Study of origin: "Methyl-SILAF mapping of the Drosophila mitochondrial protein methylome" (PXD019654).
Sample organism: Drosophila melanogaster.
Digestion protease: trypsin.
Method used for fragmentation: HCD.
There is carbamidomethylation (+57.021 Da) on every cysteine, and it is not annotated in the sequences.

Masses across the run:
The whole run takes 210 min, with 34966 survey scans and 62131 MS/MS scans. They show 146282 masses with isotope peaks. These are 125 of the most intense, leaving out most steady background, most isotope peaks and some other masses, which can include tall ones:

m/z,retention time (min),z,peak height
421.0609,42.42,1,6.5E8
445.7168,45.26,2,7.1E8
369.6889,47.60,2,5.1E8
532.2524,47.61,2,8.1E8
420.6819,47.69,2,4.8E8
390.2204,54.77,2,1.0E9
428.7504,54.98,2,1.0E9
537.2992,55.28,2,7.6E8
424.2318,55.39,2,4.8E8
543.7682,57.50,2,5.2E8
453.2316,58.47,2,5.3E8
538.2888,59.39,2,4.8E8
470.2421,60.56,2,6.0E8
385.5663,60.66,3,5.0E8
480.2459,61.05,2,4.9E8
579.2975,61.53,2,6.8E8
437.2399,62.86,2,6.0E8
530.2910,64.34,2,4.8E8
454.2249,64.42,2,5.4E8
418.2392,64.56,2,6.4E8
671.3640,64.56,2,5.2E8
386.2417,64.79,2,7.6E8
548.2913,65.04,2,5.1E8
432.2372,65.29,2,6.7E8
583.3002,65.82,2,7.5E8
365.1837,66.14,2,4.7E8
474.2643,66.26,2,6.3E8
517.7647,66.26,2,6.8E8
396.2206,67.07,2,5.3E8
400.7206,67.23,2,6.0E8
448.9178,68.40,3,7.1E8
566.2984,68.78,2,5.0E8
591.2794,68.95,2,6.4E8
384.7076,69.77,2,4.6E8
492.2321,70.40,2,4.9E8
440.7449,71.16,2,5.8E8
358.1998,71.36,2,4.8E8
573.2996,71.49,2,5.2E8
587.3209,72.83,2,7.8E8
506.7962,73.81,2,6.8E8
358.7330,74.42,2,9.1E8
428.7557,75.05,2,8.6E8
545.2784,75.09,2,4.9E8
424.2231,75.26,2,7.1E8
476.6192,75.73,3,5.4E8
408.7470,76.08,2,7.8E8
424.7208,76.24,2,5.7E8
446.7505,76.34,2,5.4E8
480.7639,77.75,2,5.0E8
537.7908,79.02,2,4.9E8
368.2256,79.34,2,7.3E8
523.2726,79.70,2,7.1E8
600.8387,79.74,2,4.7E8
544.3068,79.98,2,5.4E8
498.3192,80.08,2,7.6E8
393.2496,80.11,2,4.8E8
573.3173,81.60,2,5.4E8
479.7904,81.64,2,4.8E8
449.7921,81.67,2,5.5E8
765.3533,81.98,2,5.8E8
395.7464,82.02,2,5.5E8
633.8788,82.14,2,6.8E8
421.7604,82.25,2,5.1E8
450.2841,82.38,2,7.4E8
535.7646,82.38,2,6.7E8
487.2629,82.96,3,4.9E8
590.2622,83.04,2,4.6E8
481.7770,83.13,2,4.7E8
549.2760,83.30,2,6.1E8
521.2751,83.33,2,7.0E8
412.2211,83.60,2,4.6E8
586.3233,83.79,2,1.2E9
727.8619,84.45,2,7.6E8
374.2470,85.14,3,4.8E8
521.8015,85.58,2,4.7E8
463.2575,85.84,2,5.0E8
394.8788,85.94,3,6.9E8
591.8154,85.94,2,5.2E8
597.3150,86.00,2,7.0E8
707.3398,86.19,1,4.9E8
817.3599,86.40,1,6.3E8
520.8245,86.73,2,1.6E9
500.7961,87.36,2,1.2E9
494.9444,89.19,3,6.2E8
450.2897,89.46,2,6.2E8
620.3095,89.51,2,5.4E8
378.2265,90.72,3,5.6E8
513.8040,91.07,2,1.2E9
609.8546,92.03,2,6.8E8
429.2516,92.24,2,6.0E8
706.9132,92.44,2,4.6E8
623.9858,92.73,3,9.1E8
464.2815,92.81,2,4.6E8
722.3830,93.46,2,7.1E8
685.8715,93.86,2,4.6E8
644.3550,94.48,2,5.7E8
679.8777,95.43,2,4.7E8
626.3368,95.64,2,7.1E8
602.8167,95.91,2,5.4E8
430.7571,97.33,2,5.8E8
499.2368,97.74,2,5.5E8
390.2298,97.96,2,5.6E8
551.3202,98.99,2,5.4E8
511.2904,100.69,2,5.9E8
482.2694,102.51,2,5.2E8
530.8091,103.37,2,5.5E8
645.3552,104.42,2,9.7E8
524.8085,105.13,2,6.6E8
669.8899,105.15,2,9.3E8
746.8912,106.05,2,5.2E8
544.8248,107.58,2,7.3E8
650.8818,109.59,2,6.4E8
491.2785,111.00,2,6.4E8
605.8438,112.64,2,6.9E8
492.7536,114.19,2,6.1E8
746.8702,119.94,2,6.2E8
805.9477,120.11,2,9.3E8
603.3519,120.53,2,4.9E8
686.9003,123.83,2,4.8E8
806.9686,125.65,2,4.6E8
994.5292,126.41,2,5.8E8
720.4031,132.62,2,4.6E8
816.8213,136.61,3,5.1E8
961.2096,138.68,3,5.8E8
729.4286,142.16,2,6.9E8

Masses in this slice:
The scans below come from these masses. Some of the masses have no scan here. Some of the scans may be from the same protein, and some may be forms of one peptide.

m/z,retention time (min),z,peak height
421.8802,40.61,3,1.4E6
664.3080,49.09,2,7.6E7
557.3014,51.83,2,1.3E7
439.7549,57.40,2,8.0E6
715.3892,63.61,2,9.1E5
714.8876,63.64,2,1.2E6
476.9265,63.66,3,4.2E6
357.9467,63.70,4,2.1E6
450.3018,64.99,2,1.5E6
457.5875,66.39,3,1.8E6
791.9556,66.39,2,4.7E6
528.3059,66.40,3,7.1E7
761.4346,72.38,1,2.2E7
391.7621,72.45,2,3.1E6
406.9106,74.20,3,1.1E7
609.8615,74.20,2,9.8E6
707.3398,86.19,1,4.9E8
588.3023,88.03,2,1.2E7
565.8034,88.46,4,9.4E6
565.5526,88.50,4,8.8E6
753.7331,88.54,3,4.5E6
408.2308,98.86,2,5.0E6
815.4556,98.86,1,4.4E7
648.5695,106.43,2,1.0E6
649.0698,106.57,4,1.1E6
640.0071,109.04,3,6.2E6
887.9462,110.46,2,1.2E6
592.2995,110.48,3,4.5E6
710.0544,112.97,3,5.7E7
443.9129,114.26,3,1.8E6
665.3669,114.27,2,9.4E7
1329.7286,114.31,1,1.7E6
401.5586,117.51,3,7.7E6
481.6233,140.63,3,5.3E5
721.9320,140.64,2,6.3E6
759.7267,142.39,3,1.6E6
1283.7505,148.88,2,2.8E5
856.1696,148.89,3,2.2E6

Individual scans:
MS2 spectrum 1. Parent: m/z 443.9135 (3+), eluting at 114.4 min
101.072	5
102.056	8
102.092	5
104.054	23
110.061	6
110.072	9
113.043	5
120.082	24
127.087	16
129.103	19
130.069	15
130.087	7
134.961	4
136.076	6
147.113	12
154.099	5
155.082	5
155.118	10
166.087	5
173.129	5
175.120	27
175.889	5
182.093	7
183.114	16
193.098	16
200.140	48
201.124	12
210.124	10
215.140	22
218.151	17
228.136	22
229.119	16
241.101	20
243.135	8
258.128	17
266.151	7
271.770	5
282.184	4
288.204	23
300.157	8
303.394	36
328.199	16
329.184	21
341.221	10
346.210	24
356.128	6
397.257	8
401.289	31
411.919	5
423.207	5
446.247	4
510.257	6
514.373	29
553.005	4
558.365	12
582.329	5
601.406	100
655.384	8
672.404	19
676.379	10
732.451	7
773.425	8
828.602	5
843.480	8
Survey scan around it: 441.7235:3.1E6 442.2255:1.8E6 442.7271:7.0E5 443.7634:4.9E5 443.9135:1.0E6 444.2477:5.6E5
Peak identities: 200.140 (a2); 346.210 (y3); 104.054 (imm. M); 228.136 (b2); 329.184 (y3-NH3); 672.404 (y6); 129.103 (y1-H2O); 218.151 (y2); 328.199 (y3-H2O); 147.113 (y1); 201.124 (y2-NH3); 558.365 (y5); 210.124 (b2-H2O); 341.221 (b3); 300.157 (int. LEG); 102.056 (imm. E); 655.384 (y6-NH3); 130.087 (y1-NH3); 510.257 (b5-NH3); 101.072 (imm. Q)
Possible identities:
1. NLLEGMNLVQAK | confident

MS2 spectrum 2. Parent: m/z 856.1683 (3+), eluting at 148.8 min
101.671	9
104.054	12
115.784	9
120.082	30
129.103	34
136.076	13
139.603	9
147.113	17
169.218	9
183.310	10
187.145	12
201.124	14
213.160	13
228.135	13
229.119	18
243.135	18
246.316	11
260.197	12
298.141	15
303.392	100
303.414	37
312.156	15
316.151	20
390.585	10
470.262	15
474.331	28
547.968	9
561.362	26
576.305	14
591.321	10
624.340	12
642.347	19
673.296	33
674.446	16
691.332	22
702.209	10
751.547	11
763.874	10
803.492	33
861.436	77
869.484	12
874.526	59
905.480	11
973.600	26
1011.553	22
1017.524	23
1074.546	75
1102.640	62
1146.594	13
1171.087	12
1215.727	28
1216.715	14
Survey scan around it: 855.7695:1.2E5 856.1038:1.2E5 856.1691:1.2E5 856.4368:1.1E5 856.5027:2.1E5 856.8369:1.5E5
Peak identities: 1102.640 (y10); 874.526 (y8); 129.103 (y1-H2O); 803.492 (y7); 474.331 (y4); 1215.727 (y11); 973.600 (y9); 561.362 (y5); 1011.553 (b10); 316.151 (b3); 642.347 (b6); 229.119 (b2); 147.113 (y1); 674.446 (y6); 298.141 (b3-H2O); 470.262 (int. NLLE); 201.124 (a2); 260.197 (y2); 624.340 (b6-H2O); 869.484 (b8); 187.145 (y3^2)
Possible identities:
1. LDSIVNNIAALNLLEVAELSTLLK | confident

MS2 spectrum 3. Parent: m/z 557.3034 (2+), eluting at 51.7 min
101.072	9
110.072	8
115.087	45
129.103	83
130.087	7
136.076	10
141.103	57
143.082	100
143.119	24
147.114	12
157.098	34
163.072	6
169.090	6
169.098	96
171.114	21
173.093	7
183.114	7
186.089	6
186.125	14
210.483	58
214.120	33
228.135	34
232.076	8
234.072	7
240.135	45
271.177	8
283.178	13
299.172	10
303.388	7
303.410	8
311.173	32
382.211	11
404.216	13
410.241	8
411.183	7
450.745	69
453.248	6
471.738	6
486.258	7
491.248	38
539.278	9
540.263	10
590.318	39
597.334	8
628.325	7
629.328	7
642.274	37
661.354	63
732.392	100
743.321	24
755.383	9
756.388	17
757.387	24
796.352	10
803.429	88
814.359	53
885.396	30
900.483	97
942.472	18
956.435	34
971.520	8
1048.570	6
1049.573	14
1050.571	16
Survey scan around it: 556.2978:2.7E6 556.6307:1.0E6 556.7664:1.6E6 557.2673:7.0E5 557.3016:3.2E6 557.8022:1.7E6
Peak identities: 143.082 (b2); 732.392 (y8); 900.483 (y10); 169.098 (int. AP); 803.429 (y9); 129.103 (y1-H2O); 450.745 (y10^2); 661.354 (y7); 141.103 (int. AP-CO); 240.135 (int. AAP); 115.087 (a2); 590.318 (y6); 491.248 (y5); 214.120 (b3); 311.173 (b4); 143.119 (int. AV-CO); 171.114 (int. AV); 186.125 (a3); 404.216 (y4); 283.178 (a4); 147.114 (y1); 382.211 (b5); 971.520 (y11); 410.241 (int. PAAAV); 130.087 (y1-NH3); 453.248 (b6)
Possible identities:
1. AAAPAAAVSGAEK | confident

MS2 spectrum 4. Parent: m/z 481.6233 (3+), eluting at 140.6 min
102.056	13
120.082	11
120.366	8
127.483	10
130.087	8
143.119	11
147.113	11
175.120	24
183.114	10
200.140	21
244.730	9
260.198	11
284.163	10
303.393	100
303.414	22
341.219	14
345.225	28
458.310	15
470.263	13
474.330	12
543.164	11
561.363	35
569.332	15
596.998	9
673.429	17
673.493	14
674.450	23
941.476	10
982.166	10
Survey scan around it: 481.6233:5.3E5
Against scan 2, this peptide measures about 1123.64 Da lighter. Shared peaks include that scan's y1, y2, y4, y5 and y6.
Peak identities: 561.363 (y5); 674.450 (y6); 200.140 (a2); 569.332 (b5); 341.219 (b3); 470.263 (b4); 102.056 (imm. E); 474.330 (y4); 260.198 (y2); 147.113 (y1); 130.087 (y1-NH3)
Possible identities:
1. NLLEVAELSTLLK | confident

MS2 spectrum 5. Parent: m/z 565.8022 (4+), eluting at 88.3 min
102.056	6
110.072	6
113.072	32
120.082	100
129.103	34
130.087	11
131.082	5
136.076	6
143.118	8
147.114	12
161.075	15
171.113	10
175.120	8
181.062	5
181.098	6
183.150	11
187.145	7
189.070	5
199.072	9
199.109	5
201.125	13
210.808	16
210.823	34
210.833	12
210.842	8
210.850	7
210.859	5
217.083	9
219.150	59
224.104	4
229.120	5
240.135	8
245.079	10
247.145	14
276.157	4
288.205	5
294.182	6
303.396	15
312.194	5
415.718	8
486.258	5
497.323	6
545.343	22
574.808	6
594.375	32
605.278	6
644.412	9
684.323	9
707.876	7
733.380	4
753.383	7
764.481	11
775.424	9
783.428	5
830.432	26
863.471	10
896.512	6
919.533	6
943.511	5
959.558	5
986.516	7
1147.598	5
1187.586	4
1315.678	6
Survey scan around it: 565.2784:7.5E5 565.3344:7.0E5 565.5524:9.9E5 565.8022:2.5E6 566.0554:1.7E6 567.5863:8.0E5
Peak identities: 120.082 (imm. F); 219.150 (a2); 129.103 (y1-H2O); 830.432 (y7); 247.145 (b2); 147.114 (y1); 130.087 (y1-NH3); 863.471 (y15^2); 684.323 (int. PKEEAE); 415.718 (y7^2); 707.876 (y12^2); 294.182 (int. PTI-H2O); 605.278 (y5); 1315.678 (y11); 102.056 (imm. E); 486.258 (int. KEDI); 943.511 (y8); 312.194 (int. PTI); 276.157 (y2); 733.380 (y6); 1187.586 (y10)
Possible identities:
1. FVESAPTIVKEDIPKEEAEK picked at isotope +1 | confident

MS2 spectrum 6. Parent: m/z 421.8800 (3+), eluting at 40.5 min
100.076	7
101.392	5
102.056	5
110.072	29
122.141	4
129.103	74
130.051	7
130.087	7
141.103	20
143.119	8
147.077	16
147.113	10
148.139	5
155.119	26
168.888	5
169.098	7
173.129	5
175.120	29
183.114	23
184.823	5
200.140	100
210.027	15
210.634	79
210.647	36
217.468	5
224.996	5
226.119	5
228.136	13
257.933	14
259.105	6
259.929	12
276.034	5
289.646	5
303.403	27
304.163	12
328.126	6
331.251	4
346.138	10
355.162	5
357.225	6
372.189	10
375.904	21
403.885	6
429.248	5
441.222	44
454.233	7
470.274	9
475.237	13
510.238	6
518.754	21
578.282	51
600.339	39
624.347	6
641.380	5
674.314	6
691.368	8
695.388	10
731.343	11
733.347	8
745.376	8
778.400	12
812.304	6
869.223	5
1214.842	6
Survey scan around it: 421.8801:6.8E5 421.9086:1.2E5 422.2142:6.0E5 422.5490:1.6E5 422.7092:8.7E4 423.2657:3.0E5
Peak identities: 200.140 (a2); 578.282 (y4); 441.222 (y3); 110.072 (imm. H); 175.120 (y1); 518.754 (y9^2); 228.136 (b2); 475.237 (y8^2); 778.400 (y6); 304.163 (y2); 372.189 (b4); 346.138 (int. SGNS); 691.368 (y5); 259.105 (int. SGN); 510.238 (y9-NH3^2); 289.646 (y4^2); 102.056 (imm. E); 355.162 (b4-NH3)
Possible identities:
1. NISGNSLHHER | confident

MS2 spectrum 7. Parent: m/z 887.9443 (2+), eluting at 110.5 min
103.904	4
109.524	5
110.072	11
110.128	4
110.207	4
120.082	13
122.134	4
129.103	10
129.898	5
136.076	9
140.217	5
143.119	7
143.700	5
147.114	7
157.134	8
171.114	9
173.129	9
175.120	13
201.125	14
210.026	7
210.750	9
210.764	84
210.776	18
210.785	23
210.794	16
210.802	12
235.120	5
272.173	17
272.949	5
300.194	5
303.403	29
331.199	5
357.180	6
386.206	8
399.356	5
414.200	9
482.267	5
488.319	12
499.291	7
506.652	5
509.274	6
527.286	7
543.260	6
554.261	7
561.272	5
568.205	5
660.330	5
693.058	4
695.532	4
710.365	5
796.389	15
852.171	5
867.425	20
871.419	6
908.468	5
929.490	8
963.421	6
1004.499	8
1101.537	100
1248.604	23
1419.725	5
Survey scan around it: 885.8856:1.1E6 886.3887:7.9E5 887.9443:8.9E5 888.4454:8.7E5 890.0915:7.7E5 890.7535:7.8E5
Peak identities: 1101.537 (y9); 1248.604 (y10); 867.425 (y7); 796.389 (y6); 120.082 (imm. F); 175.120 (y1); 110.072 (imm. H); 136.076 (imm. Y); 414.200 (b5); 386.206 (a5); 157.134 (a2); 499.291 (a6); 554.261 (y4); 527.286 (b6); 509.274 (b6-H2O); 357.180 (b4); 908.468 (b9)
Possible identities:
1. LAGDGLFPHALEYSER | confident

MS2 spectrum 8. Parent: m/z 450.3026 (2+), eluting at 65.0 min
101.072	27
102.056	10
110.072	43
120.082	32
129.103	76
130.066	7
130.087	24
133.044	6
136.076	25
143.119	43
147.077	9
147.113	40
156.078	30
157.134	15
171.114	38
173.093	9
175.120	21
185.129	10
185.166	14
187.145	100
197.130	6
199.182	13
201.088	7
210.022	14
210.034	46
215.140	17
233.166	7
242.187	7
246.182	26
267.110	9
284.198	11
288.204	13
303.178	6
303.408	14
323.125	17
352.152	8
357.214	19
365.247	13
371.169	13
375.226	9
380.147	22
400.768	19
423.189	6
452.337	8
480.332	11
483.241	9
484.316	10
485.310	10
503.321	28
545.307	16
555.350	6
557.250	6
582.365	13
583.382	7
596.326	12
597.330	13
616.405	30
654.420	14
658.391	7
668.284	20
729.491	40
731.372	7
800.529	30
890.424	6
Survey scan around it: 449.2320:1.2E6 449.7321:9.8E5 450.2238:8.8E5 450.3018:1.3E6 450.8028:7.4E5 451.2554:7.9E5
Peak identities: 129.103 (y1-H2O); 143.119 (a2); 147.113 (y1); 729.491 (y6); 171.114 (b2); 616.405 (y5); 800.529 (y7); 503.321 (y4); 246.182 (y2); 130.087 (y1-NH3); 357.214 (y3-H2O); 400.768 (y7^2); 654.420 (b6); 365.247 (y6^2); 284.198 (b3); 485.310 (y4-H2O); 102.056 (imm. E); 484.316 (int. LIKE); 375.226 (y3)
Possible identities:
1. VALIKEVK | confident

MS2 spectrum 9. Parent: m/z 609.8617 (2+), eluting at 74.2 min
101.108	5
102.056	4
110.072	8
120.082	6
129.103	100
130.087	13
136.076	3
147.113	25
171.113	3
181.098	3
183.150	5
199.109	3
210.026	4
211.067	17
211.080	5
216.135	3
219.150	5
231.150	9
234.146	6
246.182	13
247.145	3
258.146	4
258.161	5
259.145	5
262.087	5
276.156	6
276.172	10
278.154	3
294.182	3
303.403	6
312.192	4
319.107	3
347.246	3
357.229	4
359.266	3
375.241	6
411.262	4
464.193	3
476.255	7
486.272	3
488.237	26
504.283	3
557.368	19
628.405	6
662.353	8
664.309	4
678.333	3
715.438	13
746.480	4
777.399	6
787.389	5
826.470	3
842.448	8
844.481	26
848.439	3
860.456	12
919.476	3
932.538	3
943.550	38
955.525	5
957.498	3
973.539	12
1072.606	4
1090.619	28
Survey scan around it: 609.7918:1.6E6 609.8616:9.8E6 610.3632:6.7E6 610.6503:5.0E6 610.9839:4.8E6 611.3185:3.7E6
Peak identities: 129.103 (y1-H2O); 943.550 (y9); 1090.619 (y10); 844.481 (y8); 147.113 (y1); 557.368 (y5); 715.438 (y7); 130.087 (y1-NH3); 246.182 (y2); 973.539 (b9); 860.456 (b8); 276.172 (b2); 842.448 (b8-H2O); 662.353 (b6); 375.241 (b3); 120.082 (imm. F); 628.405 (y6); 955.525 (b9-H2O); 258.161 (b2-H2O); 259.145 (b2-NH3); 101.108 (a1); 219.150 (int. FV-CO); 102.056 (imm. E); 357.229 (b3-H2O); 1072.606 (b10); 411.262 (int. PTIV); 312.192 (int. PTI); 199.109 (int. PT); 826.470 (y8-H2O); 181.098 (int. PT-H2O); 486.272 (b4-H2O); 294.182 (int. PTI-H2O); 359.266 (y3); 347.246 (a3); 247.145 (int. FV); 504.283 (b4); 171.113 (int. PT-CO)
Possible identities:
1. KFVESAPTIVK | confident
Probably co-isolated: KTDVTHTQAAVAMPTMK [z=3] - 278.154 (y2); 476.255 (y4); 678.333 (y6); 777.399 (y7); 848.439 (y8); 919.476 (y9)

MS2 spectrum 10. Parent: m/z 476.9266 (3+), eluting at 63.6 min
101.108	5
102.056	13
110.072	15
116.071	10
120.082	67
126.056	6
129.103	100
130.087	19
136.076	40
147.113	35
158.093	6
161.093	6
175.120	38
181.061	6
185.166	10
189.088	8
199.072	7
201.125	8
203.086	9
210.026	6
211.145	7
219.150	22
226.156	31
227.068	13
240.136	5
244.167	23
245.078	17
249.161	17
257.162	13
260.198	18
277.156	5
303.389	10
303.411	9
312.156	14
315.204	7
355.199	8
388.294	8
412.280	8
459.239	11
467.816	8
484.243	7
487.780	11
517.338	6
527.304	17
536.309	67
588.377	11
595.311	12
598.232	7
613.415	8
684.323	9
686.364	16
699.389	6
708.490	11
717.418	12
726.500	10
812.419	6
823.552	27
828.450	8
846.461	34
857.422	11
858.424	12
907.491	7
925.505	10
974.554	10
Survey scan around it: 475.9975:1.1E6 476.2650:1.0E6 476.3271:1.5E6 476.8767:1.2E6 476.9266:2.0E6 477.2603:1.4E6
Peak identities: 129.103 (y1-H2O); 536.309 (y9^2); 147.113 (y1); 846.461 (y7); 130.087 (y1-NH3); 260.198 (y2); 527.304 (y9-H2O^2); 245.078 (b2); 227.068 (b2-H2O); 102.056 (a1); 717.418 (y6); 588.377 (y5); 487.780 (y8^2); 974.554 (y8); 684.323 (int. PKEEAE); 388.294 (y3); 828.450 (y7-H2O); 355.199 (int. PKE); 484.243 (int. PKEE); 517.338 (y4); 101.108 (imm. K)
Possible identities:
1. EDIPKEEAEKLK | confident

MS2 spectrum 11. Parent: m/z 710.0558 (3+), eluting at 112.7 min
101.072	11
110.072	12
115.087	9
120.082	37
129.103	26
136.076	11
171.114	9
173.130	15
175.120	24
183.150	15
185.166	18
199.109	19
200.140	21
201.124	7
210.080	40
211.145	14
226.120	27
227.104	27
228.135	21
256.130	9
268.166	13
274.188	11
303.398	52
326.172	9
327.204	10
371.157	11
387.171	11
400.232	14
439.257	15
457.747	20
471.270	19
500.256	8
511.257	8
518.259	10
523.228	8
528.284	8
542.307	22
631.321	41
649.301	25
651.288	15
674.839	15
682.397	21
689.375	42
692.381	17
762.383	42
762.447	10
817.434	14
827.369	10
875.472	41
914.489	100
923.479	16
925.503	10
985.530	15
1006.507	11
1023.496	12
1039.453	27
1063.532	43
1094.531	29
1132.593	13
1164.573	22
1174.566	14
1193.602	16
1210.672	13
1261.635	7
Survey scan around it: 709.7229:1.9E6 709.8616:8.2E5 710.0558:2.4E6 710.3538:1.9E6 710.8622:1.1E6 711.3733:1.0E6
Peak identities: 914.489 (y9); 689.375 (y7); 120.082 (imm. F); 226.120 (int. AGP); 175.120 (y1); 542.307 (y6); 457.747 (y9^2); 471.270 (y5); 985.530 (y10); 400.232 (y4); 817.434 (y8); 1132.593 (y11); 101.072 (a1)
Possible identities:
1. QKLNLPETAFAPQFAAGPAR picked at isotope +1 | fairly confident
2. QKLN(+0.98)LPETAFAPQFAAGPAR | doubtful

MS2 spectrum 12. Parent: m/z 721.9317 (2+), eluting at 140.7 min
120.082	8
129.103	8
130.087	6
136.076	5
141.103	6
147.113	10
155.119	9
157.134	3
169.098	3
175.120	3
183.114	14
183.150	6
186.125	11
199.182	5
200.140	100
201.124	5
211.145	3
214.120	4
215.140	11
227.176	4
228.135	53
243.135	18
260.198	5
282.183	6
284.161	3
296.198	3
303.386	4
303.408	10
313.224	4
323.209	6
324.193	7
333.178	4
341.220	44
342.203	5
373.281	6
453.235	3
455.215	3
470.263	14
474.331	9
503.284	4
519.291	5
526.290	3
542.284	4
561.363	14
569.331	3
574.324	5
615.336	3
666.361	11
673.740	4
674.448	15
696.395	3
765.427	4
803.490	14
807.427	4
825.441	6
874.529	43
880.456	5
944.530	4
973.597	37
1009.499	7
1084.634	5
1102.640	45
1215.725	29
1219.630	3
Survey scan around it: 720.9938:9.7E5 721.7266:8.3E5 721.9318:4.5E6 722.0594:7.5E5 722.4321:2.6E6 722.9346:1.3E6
Same neutral mass as scan 4, at another charge and at about the same time. Recurring here: that scan's b3, b4, b5, y1, y2, y4, y5 and y6.
Peak identities: 200.140 (a2); 228.135 (b2); 1102.640 (y10); 341.220 (b3); 874.529 (y8); 973.597 (y9); 1215.725 (y11); 243.135 (int. LE); 674.448 (y6); 803.490 (y7); 561.363 (y5); 470.263 (b4); 183.114 (int. LS-H2O); 215.140 (int. TL); 147.113 (y1); 474.331 (y4); 129.103 (y1-H2O); 324.193 (b3-NH3); 323.209 (b3-H2O); 130.087 (y1-NH3); 373.281 (y3); 342.203 (int. LEV); 260.198 (y2); 199.182 (int. LL-CO); 1084.634 (y10-H2O); 201.124 (int. LS); 227.176 (int. LL); 313.224 (a3); 569.331 (b5); 453.235 (b4-NH3)
Possible identities:
1. NLLEVAELSTLLK | confident

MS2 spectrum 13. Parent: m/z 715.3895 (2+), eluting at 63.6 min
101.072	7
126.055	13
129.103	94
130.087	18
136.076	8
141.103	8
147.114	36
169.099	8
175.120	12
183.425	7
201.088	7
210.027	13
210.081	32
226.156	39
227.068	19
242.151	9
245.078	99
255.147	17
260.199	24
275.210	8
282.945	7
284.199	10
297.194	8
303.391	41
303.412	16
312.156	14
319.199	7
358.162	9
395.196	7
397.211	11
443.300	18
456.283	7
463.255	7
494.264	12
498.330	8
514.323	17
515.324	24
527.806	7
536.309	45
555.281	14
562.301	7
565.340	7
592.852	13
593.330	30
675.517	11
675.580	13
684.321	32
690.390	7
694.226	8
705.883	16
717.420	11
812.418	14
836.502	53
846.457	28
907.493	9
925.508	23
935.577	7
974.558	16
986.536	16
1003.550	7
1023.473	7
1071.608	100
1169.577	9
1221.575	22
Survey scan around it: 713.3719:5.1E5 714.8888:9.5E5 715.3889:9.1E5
Peak identities: 1071.608 (y9); 245.078 (b2); 129.103 (y1-H2O); 536.309 (y9^2); 147.114 (y1); 684.321 (int. PKEEAE); 846.457 (y7); 260.199 (y2); 227.068 (b2-H2O); 130.087 (y1-NH3); 974.558 (y8); 705.883 (precursor-H2O^2); 555.281 (int. PKEEA); 592.852 (y10^2); 717.420 (y6); 1169.577 (b10); 358.162 (b3); 1023.473 (b9-H2O)
Possible identities:
1. EDIPKEEAEKLK picked at isotope +1 | confident

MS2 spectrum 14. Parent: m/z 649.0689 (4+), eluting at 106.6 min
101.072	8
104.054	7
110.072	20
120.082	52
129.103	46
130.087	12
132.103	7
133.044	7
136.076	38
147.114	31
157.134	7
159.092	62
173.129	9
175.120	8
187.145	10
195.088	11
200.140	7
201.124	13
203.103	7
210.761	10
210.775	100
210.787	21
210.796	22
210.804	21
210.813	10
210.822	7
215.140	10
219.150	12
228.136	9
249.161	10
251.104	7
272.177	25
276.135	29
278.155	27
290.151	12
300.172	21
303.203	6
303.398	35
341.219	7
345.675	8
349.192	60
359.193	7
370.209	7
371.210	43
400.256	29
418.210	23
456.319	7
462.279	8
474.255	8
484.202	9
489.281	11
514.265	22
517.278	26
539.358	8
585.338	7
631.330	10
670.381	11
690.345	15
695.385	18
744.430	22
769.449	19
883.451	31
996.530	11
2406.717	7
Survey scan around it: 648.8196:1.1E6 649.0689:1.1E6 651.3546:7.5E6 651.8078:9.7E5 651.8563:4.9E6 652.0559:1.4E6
Peak identities: 159.092 (imm. W); 129.103 (y1-H2O); 136.076 (imm. Y); 147.114 (y1); 883.451 (y9); 400.256 (y4); 110.072 (imm. H); 769.449 (b7); 695.385 (y7); 130.087 (y1-NH3); 670.381 (b6); 996.530 (y10); 203.103 (a2); 359.193 (b3); 133.044 (imm. C(cam)); 104.054 (imm. M); 303.203 (y3)
Possible identities:
1. TEKPITVWCSN(+0.98)DYLGMSAHPGVK picked at isotope +2 | tentative
2. TEKPITVWCSNDYLGMSAHPGVK picked at isotope +3 | doubtful

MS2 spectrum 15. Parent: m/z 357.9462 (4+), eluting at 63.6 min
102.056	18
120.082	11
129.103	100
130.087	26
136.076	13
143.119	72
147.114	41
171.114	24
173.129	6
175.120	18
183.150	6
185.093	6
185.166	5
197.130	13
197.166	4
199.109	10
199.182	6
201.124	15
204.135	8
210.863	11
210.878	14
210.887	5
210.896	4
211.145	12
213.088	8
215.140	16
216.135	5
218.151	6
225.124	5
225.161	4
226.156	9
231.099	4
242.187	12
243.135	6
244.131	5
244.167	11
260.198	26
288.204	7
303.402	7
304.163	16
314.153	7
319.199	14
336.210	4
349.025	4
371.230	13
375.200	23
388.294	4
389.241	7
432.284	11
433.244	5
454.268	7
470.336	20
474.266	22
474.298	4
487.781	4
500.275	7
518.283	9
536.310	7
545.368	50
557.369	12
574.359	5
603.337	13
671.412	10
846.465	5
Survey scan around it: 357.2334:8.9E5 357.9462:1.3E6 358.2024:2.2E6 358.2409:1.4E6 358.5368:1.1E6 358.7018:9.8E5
The same neutral mass as scan 10, at another charge and at about the same time. Shared peaks include scan 10's y1, y2, y3, y7, y8^2 and y9^2.
Peak identities: 129.103 (y1-H2O); 147.114 (y1); 130.087 (y1-NH3); 260.198 (y2); 102.056 (a1); 242.187 (y2-H2O); 536.310 (y9^2); 846.465 (y7); 388.294 (y3); 487.781 (y8^2)
Possible identities:
1. EDIPKEEAEKLK | confident

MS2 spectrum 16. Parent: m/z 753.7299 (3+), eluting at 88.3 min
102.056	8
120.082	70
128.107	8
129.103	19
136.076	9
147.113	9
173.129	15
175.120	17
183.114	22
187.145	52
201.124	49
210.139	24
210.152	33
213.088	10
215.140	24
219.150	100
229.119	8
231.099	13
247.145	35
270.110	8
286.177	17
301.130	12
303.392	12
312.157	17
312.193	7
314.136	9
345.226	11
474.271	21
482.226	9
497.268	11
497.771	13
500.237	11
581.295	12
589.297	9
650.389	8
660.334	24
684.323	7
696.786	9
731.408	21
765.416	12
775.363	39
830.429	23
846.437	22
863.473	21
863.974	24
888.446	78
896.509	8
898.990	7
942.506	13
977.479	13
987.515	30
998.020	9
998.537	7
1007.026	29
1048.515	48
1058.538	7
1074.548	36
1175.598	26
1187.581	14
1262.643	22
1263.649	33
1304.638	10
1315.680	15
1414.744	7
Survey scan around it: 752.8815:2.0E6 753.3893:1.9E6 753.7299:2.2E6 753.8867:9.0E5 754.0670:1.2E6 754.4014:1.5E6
Peak identities: 219.150 (a2); 120.082 (imm. F); 247.145 (b2); 1007.026 (y18^2); 863.974 (y15^2+i); 830.429 (y7); 863.473 (y15^2); 129.103 (y1-H2O); 1315.680 (y11); 1187.581 (y10); 942.506 (y17^2); 998.020 (y18-H2O^2); 147.113 (y1); 102.056 (imm. E); 898.990 (y16^2); 684.323 (int. PKEEAE); 1414.744 (y12); 1058.538 (y9); 312.193 (int. PTI)
Possible identities:
1. FVESAPTIVKEDIPKEEAEK | fairly confident

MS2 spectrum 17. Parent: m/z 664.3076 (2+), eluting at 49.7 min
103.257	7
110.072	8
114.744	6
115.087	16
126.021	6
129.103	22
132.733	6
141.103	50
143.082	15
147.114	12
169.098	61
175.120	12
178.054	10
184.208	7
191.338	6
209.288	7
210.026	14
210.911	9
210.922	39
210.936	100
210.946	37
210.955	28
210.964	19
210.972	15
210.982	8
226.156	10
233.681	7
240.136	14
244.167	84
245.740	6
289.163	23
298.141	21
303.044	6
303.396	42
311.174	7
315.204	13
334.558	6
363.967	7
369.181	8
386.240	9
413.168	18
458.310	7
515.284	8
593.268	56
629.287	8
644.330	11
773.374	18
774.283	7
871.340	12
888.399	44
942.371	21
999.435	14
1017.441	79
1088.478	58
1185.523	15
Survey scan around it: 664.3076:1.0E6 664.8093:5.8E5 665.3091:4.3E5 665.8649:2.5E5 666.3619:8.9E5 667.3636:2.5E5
Peak identities: 244.167 (y2); 1017.441 (y9); 169.098 (int. AP); 1088.478 (y10); 593.268 (y11^2); 141.103 (int. AP-CO); 888.399 (y8); 129.103 (y1-H2O); 298.141 (int. PAE); 942.371 (b9); 413.168 (int. PAED); 773.374 (y7); 115.087 (a2); 143.082 (b2); 1185.523 (y11); 240.136 (b3); 999.435 (y9-H2O); 315.204 (y3); 147.114 (y1); 644.330 (y6); 226.156 (y2-H2O); 386.240 (y4); 515.284 (y5); 369.181 (int. APAE); 311.174 (b4)
Possible identities:
1. AAPAEDEEEAAPK | confident

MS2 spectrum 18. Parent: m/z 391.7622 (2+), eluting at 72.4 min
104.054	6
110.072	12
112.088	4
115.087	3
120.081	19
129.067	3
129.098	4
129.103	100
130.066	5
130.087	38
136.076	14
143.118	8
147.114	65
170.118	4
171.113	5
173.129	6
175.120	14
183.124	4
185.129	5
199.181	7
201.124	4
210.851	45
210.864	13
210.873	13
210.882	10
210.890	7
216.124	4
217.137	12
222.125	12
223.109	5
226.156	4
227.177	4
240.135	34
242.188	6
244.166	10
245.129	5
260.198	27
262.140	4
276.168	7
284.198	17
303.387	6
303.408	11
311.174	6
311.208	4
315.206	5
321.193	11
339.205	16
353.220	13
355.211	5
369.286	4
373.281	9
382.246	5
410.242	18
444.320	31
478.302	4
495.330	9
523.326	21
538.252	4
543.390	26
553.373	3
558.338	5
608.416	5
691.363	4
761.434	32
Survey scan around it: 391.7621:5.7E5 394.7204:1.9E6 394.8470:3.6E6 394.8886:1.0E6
Peak identities: 129.103 (y1-H2O); 147.114 (y1); 130.087 (y1-NH3); 240.135 (b2); 444.320 (y4); 260.198 (y2); 543.390 (y5); 523.326 (b5); 410.242 (b4); 284.198 (int. VAL); 339.205 (b3); 222.125 (b2-H2O); 321.193 (b3-H2O); 495.330 (a5); 373.281 (y3); 242.188 (y2-H2O); 382.246 (a4); 223.109 (b2-NH3); 311.208 (a3)
Possible identities:
1. (-17.03)-QKVALIK | confident

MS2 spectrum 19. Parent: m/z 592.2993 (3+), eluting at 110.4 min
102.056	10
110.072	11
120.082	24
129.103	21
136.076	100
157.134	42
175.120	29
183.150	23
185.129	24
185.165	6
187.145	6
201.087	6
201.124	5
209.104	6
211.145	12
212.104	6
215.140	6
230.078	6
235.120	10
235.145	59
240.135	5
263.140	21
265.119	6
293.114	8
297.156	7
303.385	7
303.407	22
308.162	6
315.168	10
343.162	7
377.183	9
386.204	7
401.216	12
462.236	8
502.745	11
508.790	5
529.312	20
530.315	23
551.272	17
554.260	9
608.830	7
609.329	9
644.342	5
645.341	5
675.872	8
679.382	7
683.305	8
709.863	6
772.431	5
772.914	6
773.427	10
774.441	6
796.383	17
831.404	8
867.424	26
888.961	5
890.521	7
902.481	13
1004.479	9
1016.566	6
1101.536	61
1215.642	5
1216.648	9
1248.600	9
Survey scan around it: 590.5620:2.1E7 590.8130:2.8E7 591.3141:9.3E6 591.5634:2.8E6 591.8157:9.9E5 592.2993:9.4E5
Same neutral mass as scan 7, in a different charge state and at about the same time. Shared peaks include that scan's y1, y4, y6, y7, y9 and y10.
Peak identities: 136.076 (imm. Y); 1101.536 (y9); 157.134 (a2); 175.120 (y1); 867.424 (y7); 120.082 (imm. F); 185.129 (b2); 551.272 (y9^2); 796.383 (y6); 502.745 (y8^2); 110.072 (imm. H); 235.120 (int. PH); 102.056 (imm. E); 1248.600 (y10); 554.260 (y4); 1004.479 (y8); 831.404 (y15^2); 683.305 (y5); 293.114 (int. EY); 343.162 (int. GDGL); 265.119 (int. EY-CO); 209.104 (int. HA); 709.863 (y12^2); 230.078 (int. GDG)
Possible identities:
1. LAGDGLFPHALEYSER | confident

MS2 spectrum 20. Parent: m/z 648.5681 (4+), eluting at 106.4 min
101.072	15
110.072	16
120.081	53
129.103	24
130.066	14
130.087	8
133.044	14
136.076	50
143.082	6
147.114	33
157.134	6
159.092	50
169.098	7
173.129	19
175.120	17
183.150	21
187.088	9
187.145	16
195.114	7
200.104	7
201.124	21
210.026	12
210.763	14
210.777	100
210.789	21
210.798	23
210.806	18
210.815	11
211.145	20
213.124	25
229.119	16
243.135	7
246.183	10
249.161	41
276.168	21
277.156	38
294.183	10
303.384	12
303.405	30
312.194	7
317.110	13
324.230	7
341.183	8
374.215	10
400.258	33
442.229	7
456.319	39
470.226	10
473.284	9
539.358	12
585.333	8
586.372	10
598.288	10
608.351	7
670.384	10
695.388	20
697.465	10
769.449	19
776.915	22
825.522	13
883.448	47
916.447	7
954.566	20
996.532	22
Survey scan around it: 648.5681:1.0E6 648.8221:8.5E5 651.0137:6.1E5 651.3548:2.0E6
Peak identities: 136.076 (imm. Y); 159.092 (imm. W); 883.448 (y9); 400.258 (y4); 147.114 (y1); 129.103 (y1-H2O); 996.532 (y10); 276.168 (b5-H2O^2); 695.388 (y7); 769.449 (b7); 110.072 (imm. H); 133.044 (imm. C(cam)); 317.110 (int. SND); 294.183 (int. PIT-H2O); 246.183 (y2); 670.384 (b6); 341.183 (b3-H2O); 130.087 (y1-NH3); 442.229 (y9^2); 608.351 (y6); 312.194 (int. PIT)
Possible identities:
1. TEKPITVWCSNDYLGMSAHPGVK picked at isotope +1 | leaning
2. TEKPITVWCSN(+0.98)DYLGMSAHPGVK | doubtful

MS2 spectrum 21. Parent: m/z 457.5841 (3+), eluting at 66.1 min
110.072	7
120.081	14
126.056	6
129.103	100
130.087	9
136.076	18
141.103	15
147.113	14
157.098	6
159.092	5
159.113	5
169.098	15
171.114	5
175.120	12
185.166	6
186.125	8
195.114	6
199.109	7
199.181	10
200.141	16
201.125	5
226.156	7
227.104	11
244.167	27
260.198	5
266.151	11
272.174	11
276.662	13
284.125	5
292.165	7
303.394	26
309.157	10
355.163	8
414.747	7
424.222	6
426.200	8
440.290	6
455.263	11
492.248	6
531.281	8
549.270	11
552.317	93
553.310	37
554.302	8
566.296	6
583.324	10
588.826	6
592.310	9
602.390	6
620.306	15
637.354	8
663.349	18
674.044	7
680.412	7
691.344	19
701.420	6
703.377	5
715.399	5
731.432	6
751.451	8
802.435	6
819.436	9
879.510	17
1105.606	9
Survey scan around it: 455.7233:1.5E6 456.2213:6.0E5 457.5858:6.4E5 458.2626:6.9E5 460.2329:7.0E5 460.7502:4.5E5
Peak identities: 129.103 (y1-H2O); 552.317 (y5); 553.310 (y11^2); 244.167 (y2); 691.344 (b8); 663.349 (a8); 879.510 (y9); 200.141 (int. AK); 620.306 (b7); 169.098 (int. PA); 141.103 (int. PA-CO); 147.113 (y1); 276.662 (y5^2); 227.104 (int. PE); 455.263 (y4); 549.270 (b6); 266.151 (b3); 309.157 (int. PPN); 592.310 (a7); 130.087 (y1-NH3); 1105.606 (y11); 819.436 (b9); 426.200 (int. PEGAA); 637.354 (y13^2); 751.451 (y7); 355.163 (int. APEG); 680.412 (y6); 226.156 (y2-H2O); 199.109 (int. PE-CO); 195.114 (b2); 492.248 (b5); 588.826 (y12^2); 284.125 (int. PEG)
Possible identities:
1. PPAPEGAAKPPNPK | fairly confident

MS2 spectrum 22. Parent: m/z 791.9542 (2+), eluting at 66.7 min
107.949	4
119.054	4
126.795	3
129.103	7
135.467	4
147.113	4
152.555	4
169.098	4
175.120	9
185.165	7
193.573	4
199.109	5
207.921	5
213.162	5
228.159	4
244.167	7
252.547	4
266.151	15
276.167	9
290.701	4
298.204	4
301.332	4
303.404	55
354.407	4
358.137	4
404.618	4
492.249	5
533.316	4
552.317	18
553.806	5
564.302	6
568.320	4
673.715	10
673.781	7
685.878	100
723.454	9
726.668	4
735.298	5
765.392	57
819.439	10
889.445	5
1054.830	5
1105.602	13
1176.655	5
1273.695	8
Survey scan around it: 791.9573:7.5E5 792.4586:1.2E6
Compared with scan 21, the neutral mass is about 212.16 Da heavier. The two peak together, so the shorter may have broken off the longer in the ion source. Shared peaks include that scan's y1, y2, y5 and y11.
Peak identities: 685.878 (y14^2); 552.317 (y5); 266.151 (int. PPA); 1105.602 (y11); 1273.695 (y13); 185.165 (a2); 129.103 (y1-H2O); 244.167 (y2); 213.162 (b2); 492.249 (int. PPAPE); 147.113 (y1)
Possible identities:
1. LVPPAPEGAAKPPNPK | fairly confident

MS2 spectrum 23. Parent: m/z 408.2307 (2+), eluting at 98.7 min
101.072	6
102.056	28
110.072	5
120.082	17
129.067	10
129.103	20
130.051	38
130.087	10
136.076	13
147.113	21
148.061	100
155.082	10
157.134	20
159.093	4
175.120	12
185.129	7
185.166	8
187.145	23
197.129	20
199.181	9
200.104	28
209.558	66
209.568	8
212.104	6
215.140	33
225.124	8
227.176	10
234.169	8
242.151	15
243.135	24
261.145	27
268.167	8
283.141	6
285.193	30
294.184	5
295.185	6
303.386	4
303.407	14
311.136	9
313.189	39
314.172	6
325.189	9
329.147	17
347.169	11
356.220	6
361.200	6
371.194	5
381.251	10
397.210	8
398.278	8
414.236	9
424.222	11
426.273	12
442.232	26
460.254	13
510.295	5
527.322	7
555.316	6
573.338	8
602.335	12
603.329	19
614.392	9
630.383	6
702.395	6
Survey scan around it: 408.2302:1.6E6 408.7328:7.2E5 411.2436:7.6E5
Peak identities: 148.061 (y1); 313.189 (b4); 130.051 (y1-H2O); 285.193 (a4); 200.104 (b3); 102.056 (imm. E); 261.145 (y2); 243.135 (y2-H2O); 242.151 (int. GAI); 426.273 (b5); 129.067 (b2); 398.278 (a5); 527.322 (a6); 356.220 (int. IIE); 555.316 (b6); 101.072 (a2)
Possible identities:
1. AGAIIEIE | confident

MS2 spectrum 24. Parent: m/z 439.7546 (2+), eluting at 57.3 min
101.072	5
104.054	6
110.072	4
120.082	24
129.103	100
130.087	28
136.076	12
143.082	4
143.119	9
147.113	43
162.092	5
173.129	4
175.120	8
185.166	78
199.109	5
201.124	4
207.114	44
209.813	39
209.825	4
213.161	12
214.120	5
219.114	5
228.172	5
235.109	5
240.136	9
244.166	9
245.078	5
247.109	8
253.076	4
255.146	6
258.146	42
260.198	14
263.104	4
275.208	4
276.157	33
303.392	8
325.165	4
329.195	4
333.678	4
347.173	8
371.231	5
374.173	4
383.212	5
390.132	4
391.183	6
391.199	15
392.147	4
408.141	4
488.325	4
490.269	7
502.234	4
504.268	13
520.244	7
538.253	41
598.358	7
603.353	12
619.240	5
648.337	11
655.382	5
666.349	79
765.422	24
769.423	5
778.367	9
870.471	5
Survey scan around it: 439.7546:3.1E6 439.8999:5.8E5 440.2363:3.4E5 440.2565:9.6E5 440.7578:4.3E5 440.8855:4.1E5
Peak identities: 129.103 (y1-H2O); 666.349 (y5); 185.166 (a2); 147.113 (y1); 258.146 (y2-H2O); 538.253 (y4); 276.157 (y2); 130.087 (y1-NH3); 120.082 (imm. F); 765.422 (y6); 391.199 (int. KFD); 603.353 (b5); 213.161 (b2); 648.337 (y5-H2O); 520.244 (y4-H2O); 490.269 (int. VKFD); 391.183 (y3); 228.172 (int. VK); 383.212 (y6^2); 245.078 (int. DE); 488.325 (b4); 263.104 (int. FD); 325.165 (y5-NH3^2); 392.147 (int. FDE); 333.678 (y5^2)
Possible identities:
1. LVKFDEK | confident
Probably co-isolated: SFGGVTNGPPEKK [z=3] - 235.109 (b2); 275.208 (y2); 598.358 (y5); 655.382 (y6); 769.423 (y7); 870.471 (y8)

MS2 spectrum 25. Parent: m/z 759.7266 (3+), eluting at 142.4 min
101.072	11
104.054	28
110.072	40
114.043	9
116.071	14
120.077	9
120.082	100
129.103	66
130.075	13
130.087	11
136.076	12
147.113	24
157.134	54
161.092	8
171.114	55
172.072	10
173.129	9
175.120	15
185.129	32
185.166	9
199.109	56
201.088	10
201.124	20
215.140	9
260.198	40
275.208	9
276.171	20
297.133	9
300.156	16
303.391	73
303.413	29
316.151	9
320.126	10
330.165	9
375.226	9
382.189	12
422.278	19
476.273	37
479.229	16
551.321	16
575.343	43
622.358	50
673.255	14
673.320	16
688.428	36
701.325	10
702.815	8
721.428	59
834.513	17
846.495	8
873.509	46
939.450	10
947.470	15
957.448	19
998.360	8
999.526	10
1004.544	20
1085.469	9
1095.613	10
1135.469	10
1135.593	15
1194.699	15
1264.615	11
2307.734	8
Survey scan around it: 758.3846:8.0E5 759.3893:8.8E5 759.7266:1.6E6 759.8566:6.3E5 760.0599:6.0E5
Peak identities: 120.082 (imm. F); 129.103 (y1-H2O); 157.134 (a2); 873.509 (y8); 575.343 (y5); 110.072 (imm. H); 260.198 (y2); 476.273 (y4); 688.428 (y6); 185.129 (b2); 104.054 (imm. M); 147.113 (y1); 1004.544 (y9); 947.470 (y16^2); 1135.593 (y10); 382.189 (int. PFH); 130.087 (y1-NH3); 330.165 (int. TDL); 375.226 (y3); 316.151 (int. VTD)
Possible identities:
1. LAPTPFHTFEMMNALVTDLK picked at isotope +1 | confident

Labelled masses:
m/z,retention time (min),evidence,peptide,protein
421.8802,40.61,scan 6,NISGNSLHHER,Alas
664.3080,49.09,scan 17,AAPAEDEEEAAPK,mRpL12
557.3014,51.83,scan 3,AAAPAAAVSGAEK,mRpL12
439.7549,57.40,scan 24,LVKFDEK,mRpL12
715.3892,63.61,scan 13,EDIPKEEAEKLK picked at isotope +1,mRpL12
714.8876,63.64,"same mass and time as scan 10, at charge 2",EDIPKEEAEKLK,mRpL12
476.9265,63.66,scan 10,EDIPKEEAEKLK,mRpL12
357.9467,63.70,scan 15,EDIPKEEAEKLK,mRpL12
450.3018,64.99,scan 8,VALIKEVK,mRpL12
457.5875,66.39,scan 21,PPAPEGAAKPPNPK,mRpL12
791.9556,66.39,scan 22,LVPPAPEGAAKPPNPK,mRpL12
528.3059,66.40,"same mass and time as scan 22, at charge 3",LVPPAPEGAAKPPNPK,mRpL12
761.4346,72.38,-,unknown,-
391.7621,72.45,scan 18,(-17.03)-QKVALIK,mRpL12
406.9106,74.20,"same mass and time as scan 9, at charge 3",KFVESAPTIVK,mRpL12
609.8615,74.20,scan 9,KFVESAPTIVK,mRpL12
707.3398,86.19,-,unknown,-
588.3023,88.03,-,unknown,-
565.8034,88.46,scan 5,FVESAPTIVKEDIPKEEAEK picked at isotope +1,mRpL12
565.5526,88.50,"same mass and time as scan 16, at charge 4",FVESAPTIVKEDIPKEEAEK,mRpL12
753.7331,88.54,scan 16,FVESAPTIVKEDIPKEEAEK,mRpL12
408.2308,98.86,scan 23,AGAIIEIE,mRpL12
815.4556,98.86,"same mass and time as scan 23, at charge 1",AGAIIEIE,mRpL12
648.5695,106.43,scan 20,TEKPITVWCSNDYLGMSAHPGVK picked at isotope +1 (uncertain),Alas
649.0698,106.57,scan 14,TEKPITVWCSN(+0.98)DYLGMSAHPGVK picked at isotope +2 (uncertain),Alas
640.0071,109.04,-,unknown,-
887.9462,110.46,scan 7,LAGDGLFPHALEYSER,Alas
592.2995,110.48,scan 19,LAGDGLFPHALEYSER,Alas
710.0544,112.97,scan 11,QKLNLPETAFAPQFAAGPAR picked at isotope +1,mRpL12
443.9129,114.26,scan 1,NLLEGMNLVQAK,mRpL12
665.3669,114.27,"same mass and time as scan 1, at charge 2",NLLEGMNLVQAK,mRpL12
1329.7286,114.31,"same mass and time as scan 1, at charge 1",NLLEGMNLVQAK,mRpL12
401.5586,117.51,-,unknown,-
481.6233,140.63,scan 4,NLLEVAELSTLLK,mRpL12
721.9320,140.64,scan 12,NLLEVAELSTLLK,mRpL12
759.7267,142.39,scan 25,LAPTPFHTFEMMNALVTDLK picked at isotope +1,Alas
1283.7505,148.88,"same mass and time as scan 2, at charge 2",LDSIVNNIAALNLLEVAELSTLLK,mRpL12
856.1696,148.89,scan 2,LDSIVNNIAALNLLEVAELSTLLK,mRpL12

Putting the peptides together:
- Scans 1, 2, 3, 4, 5, 8, 9, 10, 11, 12, 13, 15, 16, 17, 18, 21, 22, 23 and 24: 15 peptides of GM03767p (mRpL12, Q9VSR5). These scans cover residues 23-108, 118-169 and 175-182 of its 182 residues.
- Scans 6, 7, 14, 19, 20 and 25: 4 peptides of 5-aminolevulinate synthase (Alas, Q8T4G6). These scans cover residues 121-159, 178-188 and 468-487 of its 539 residues.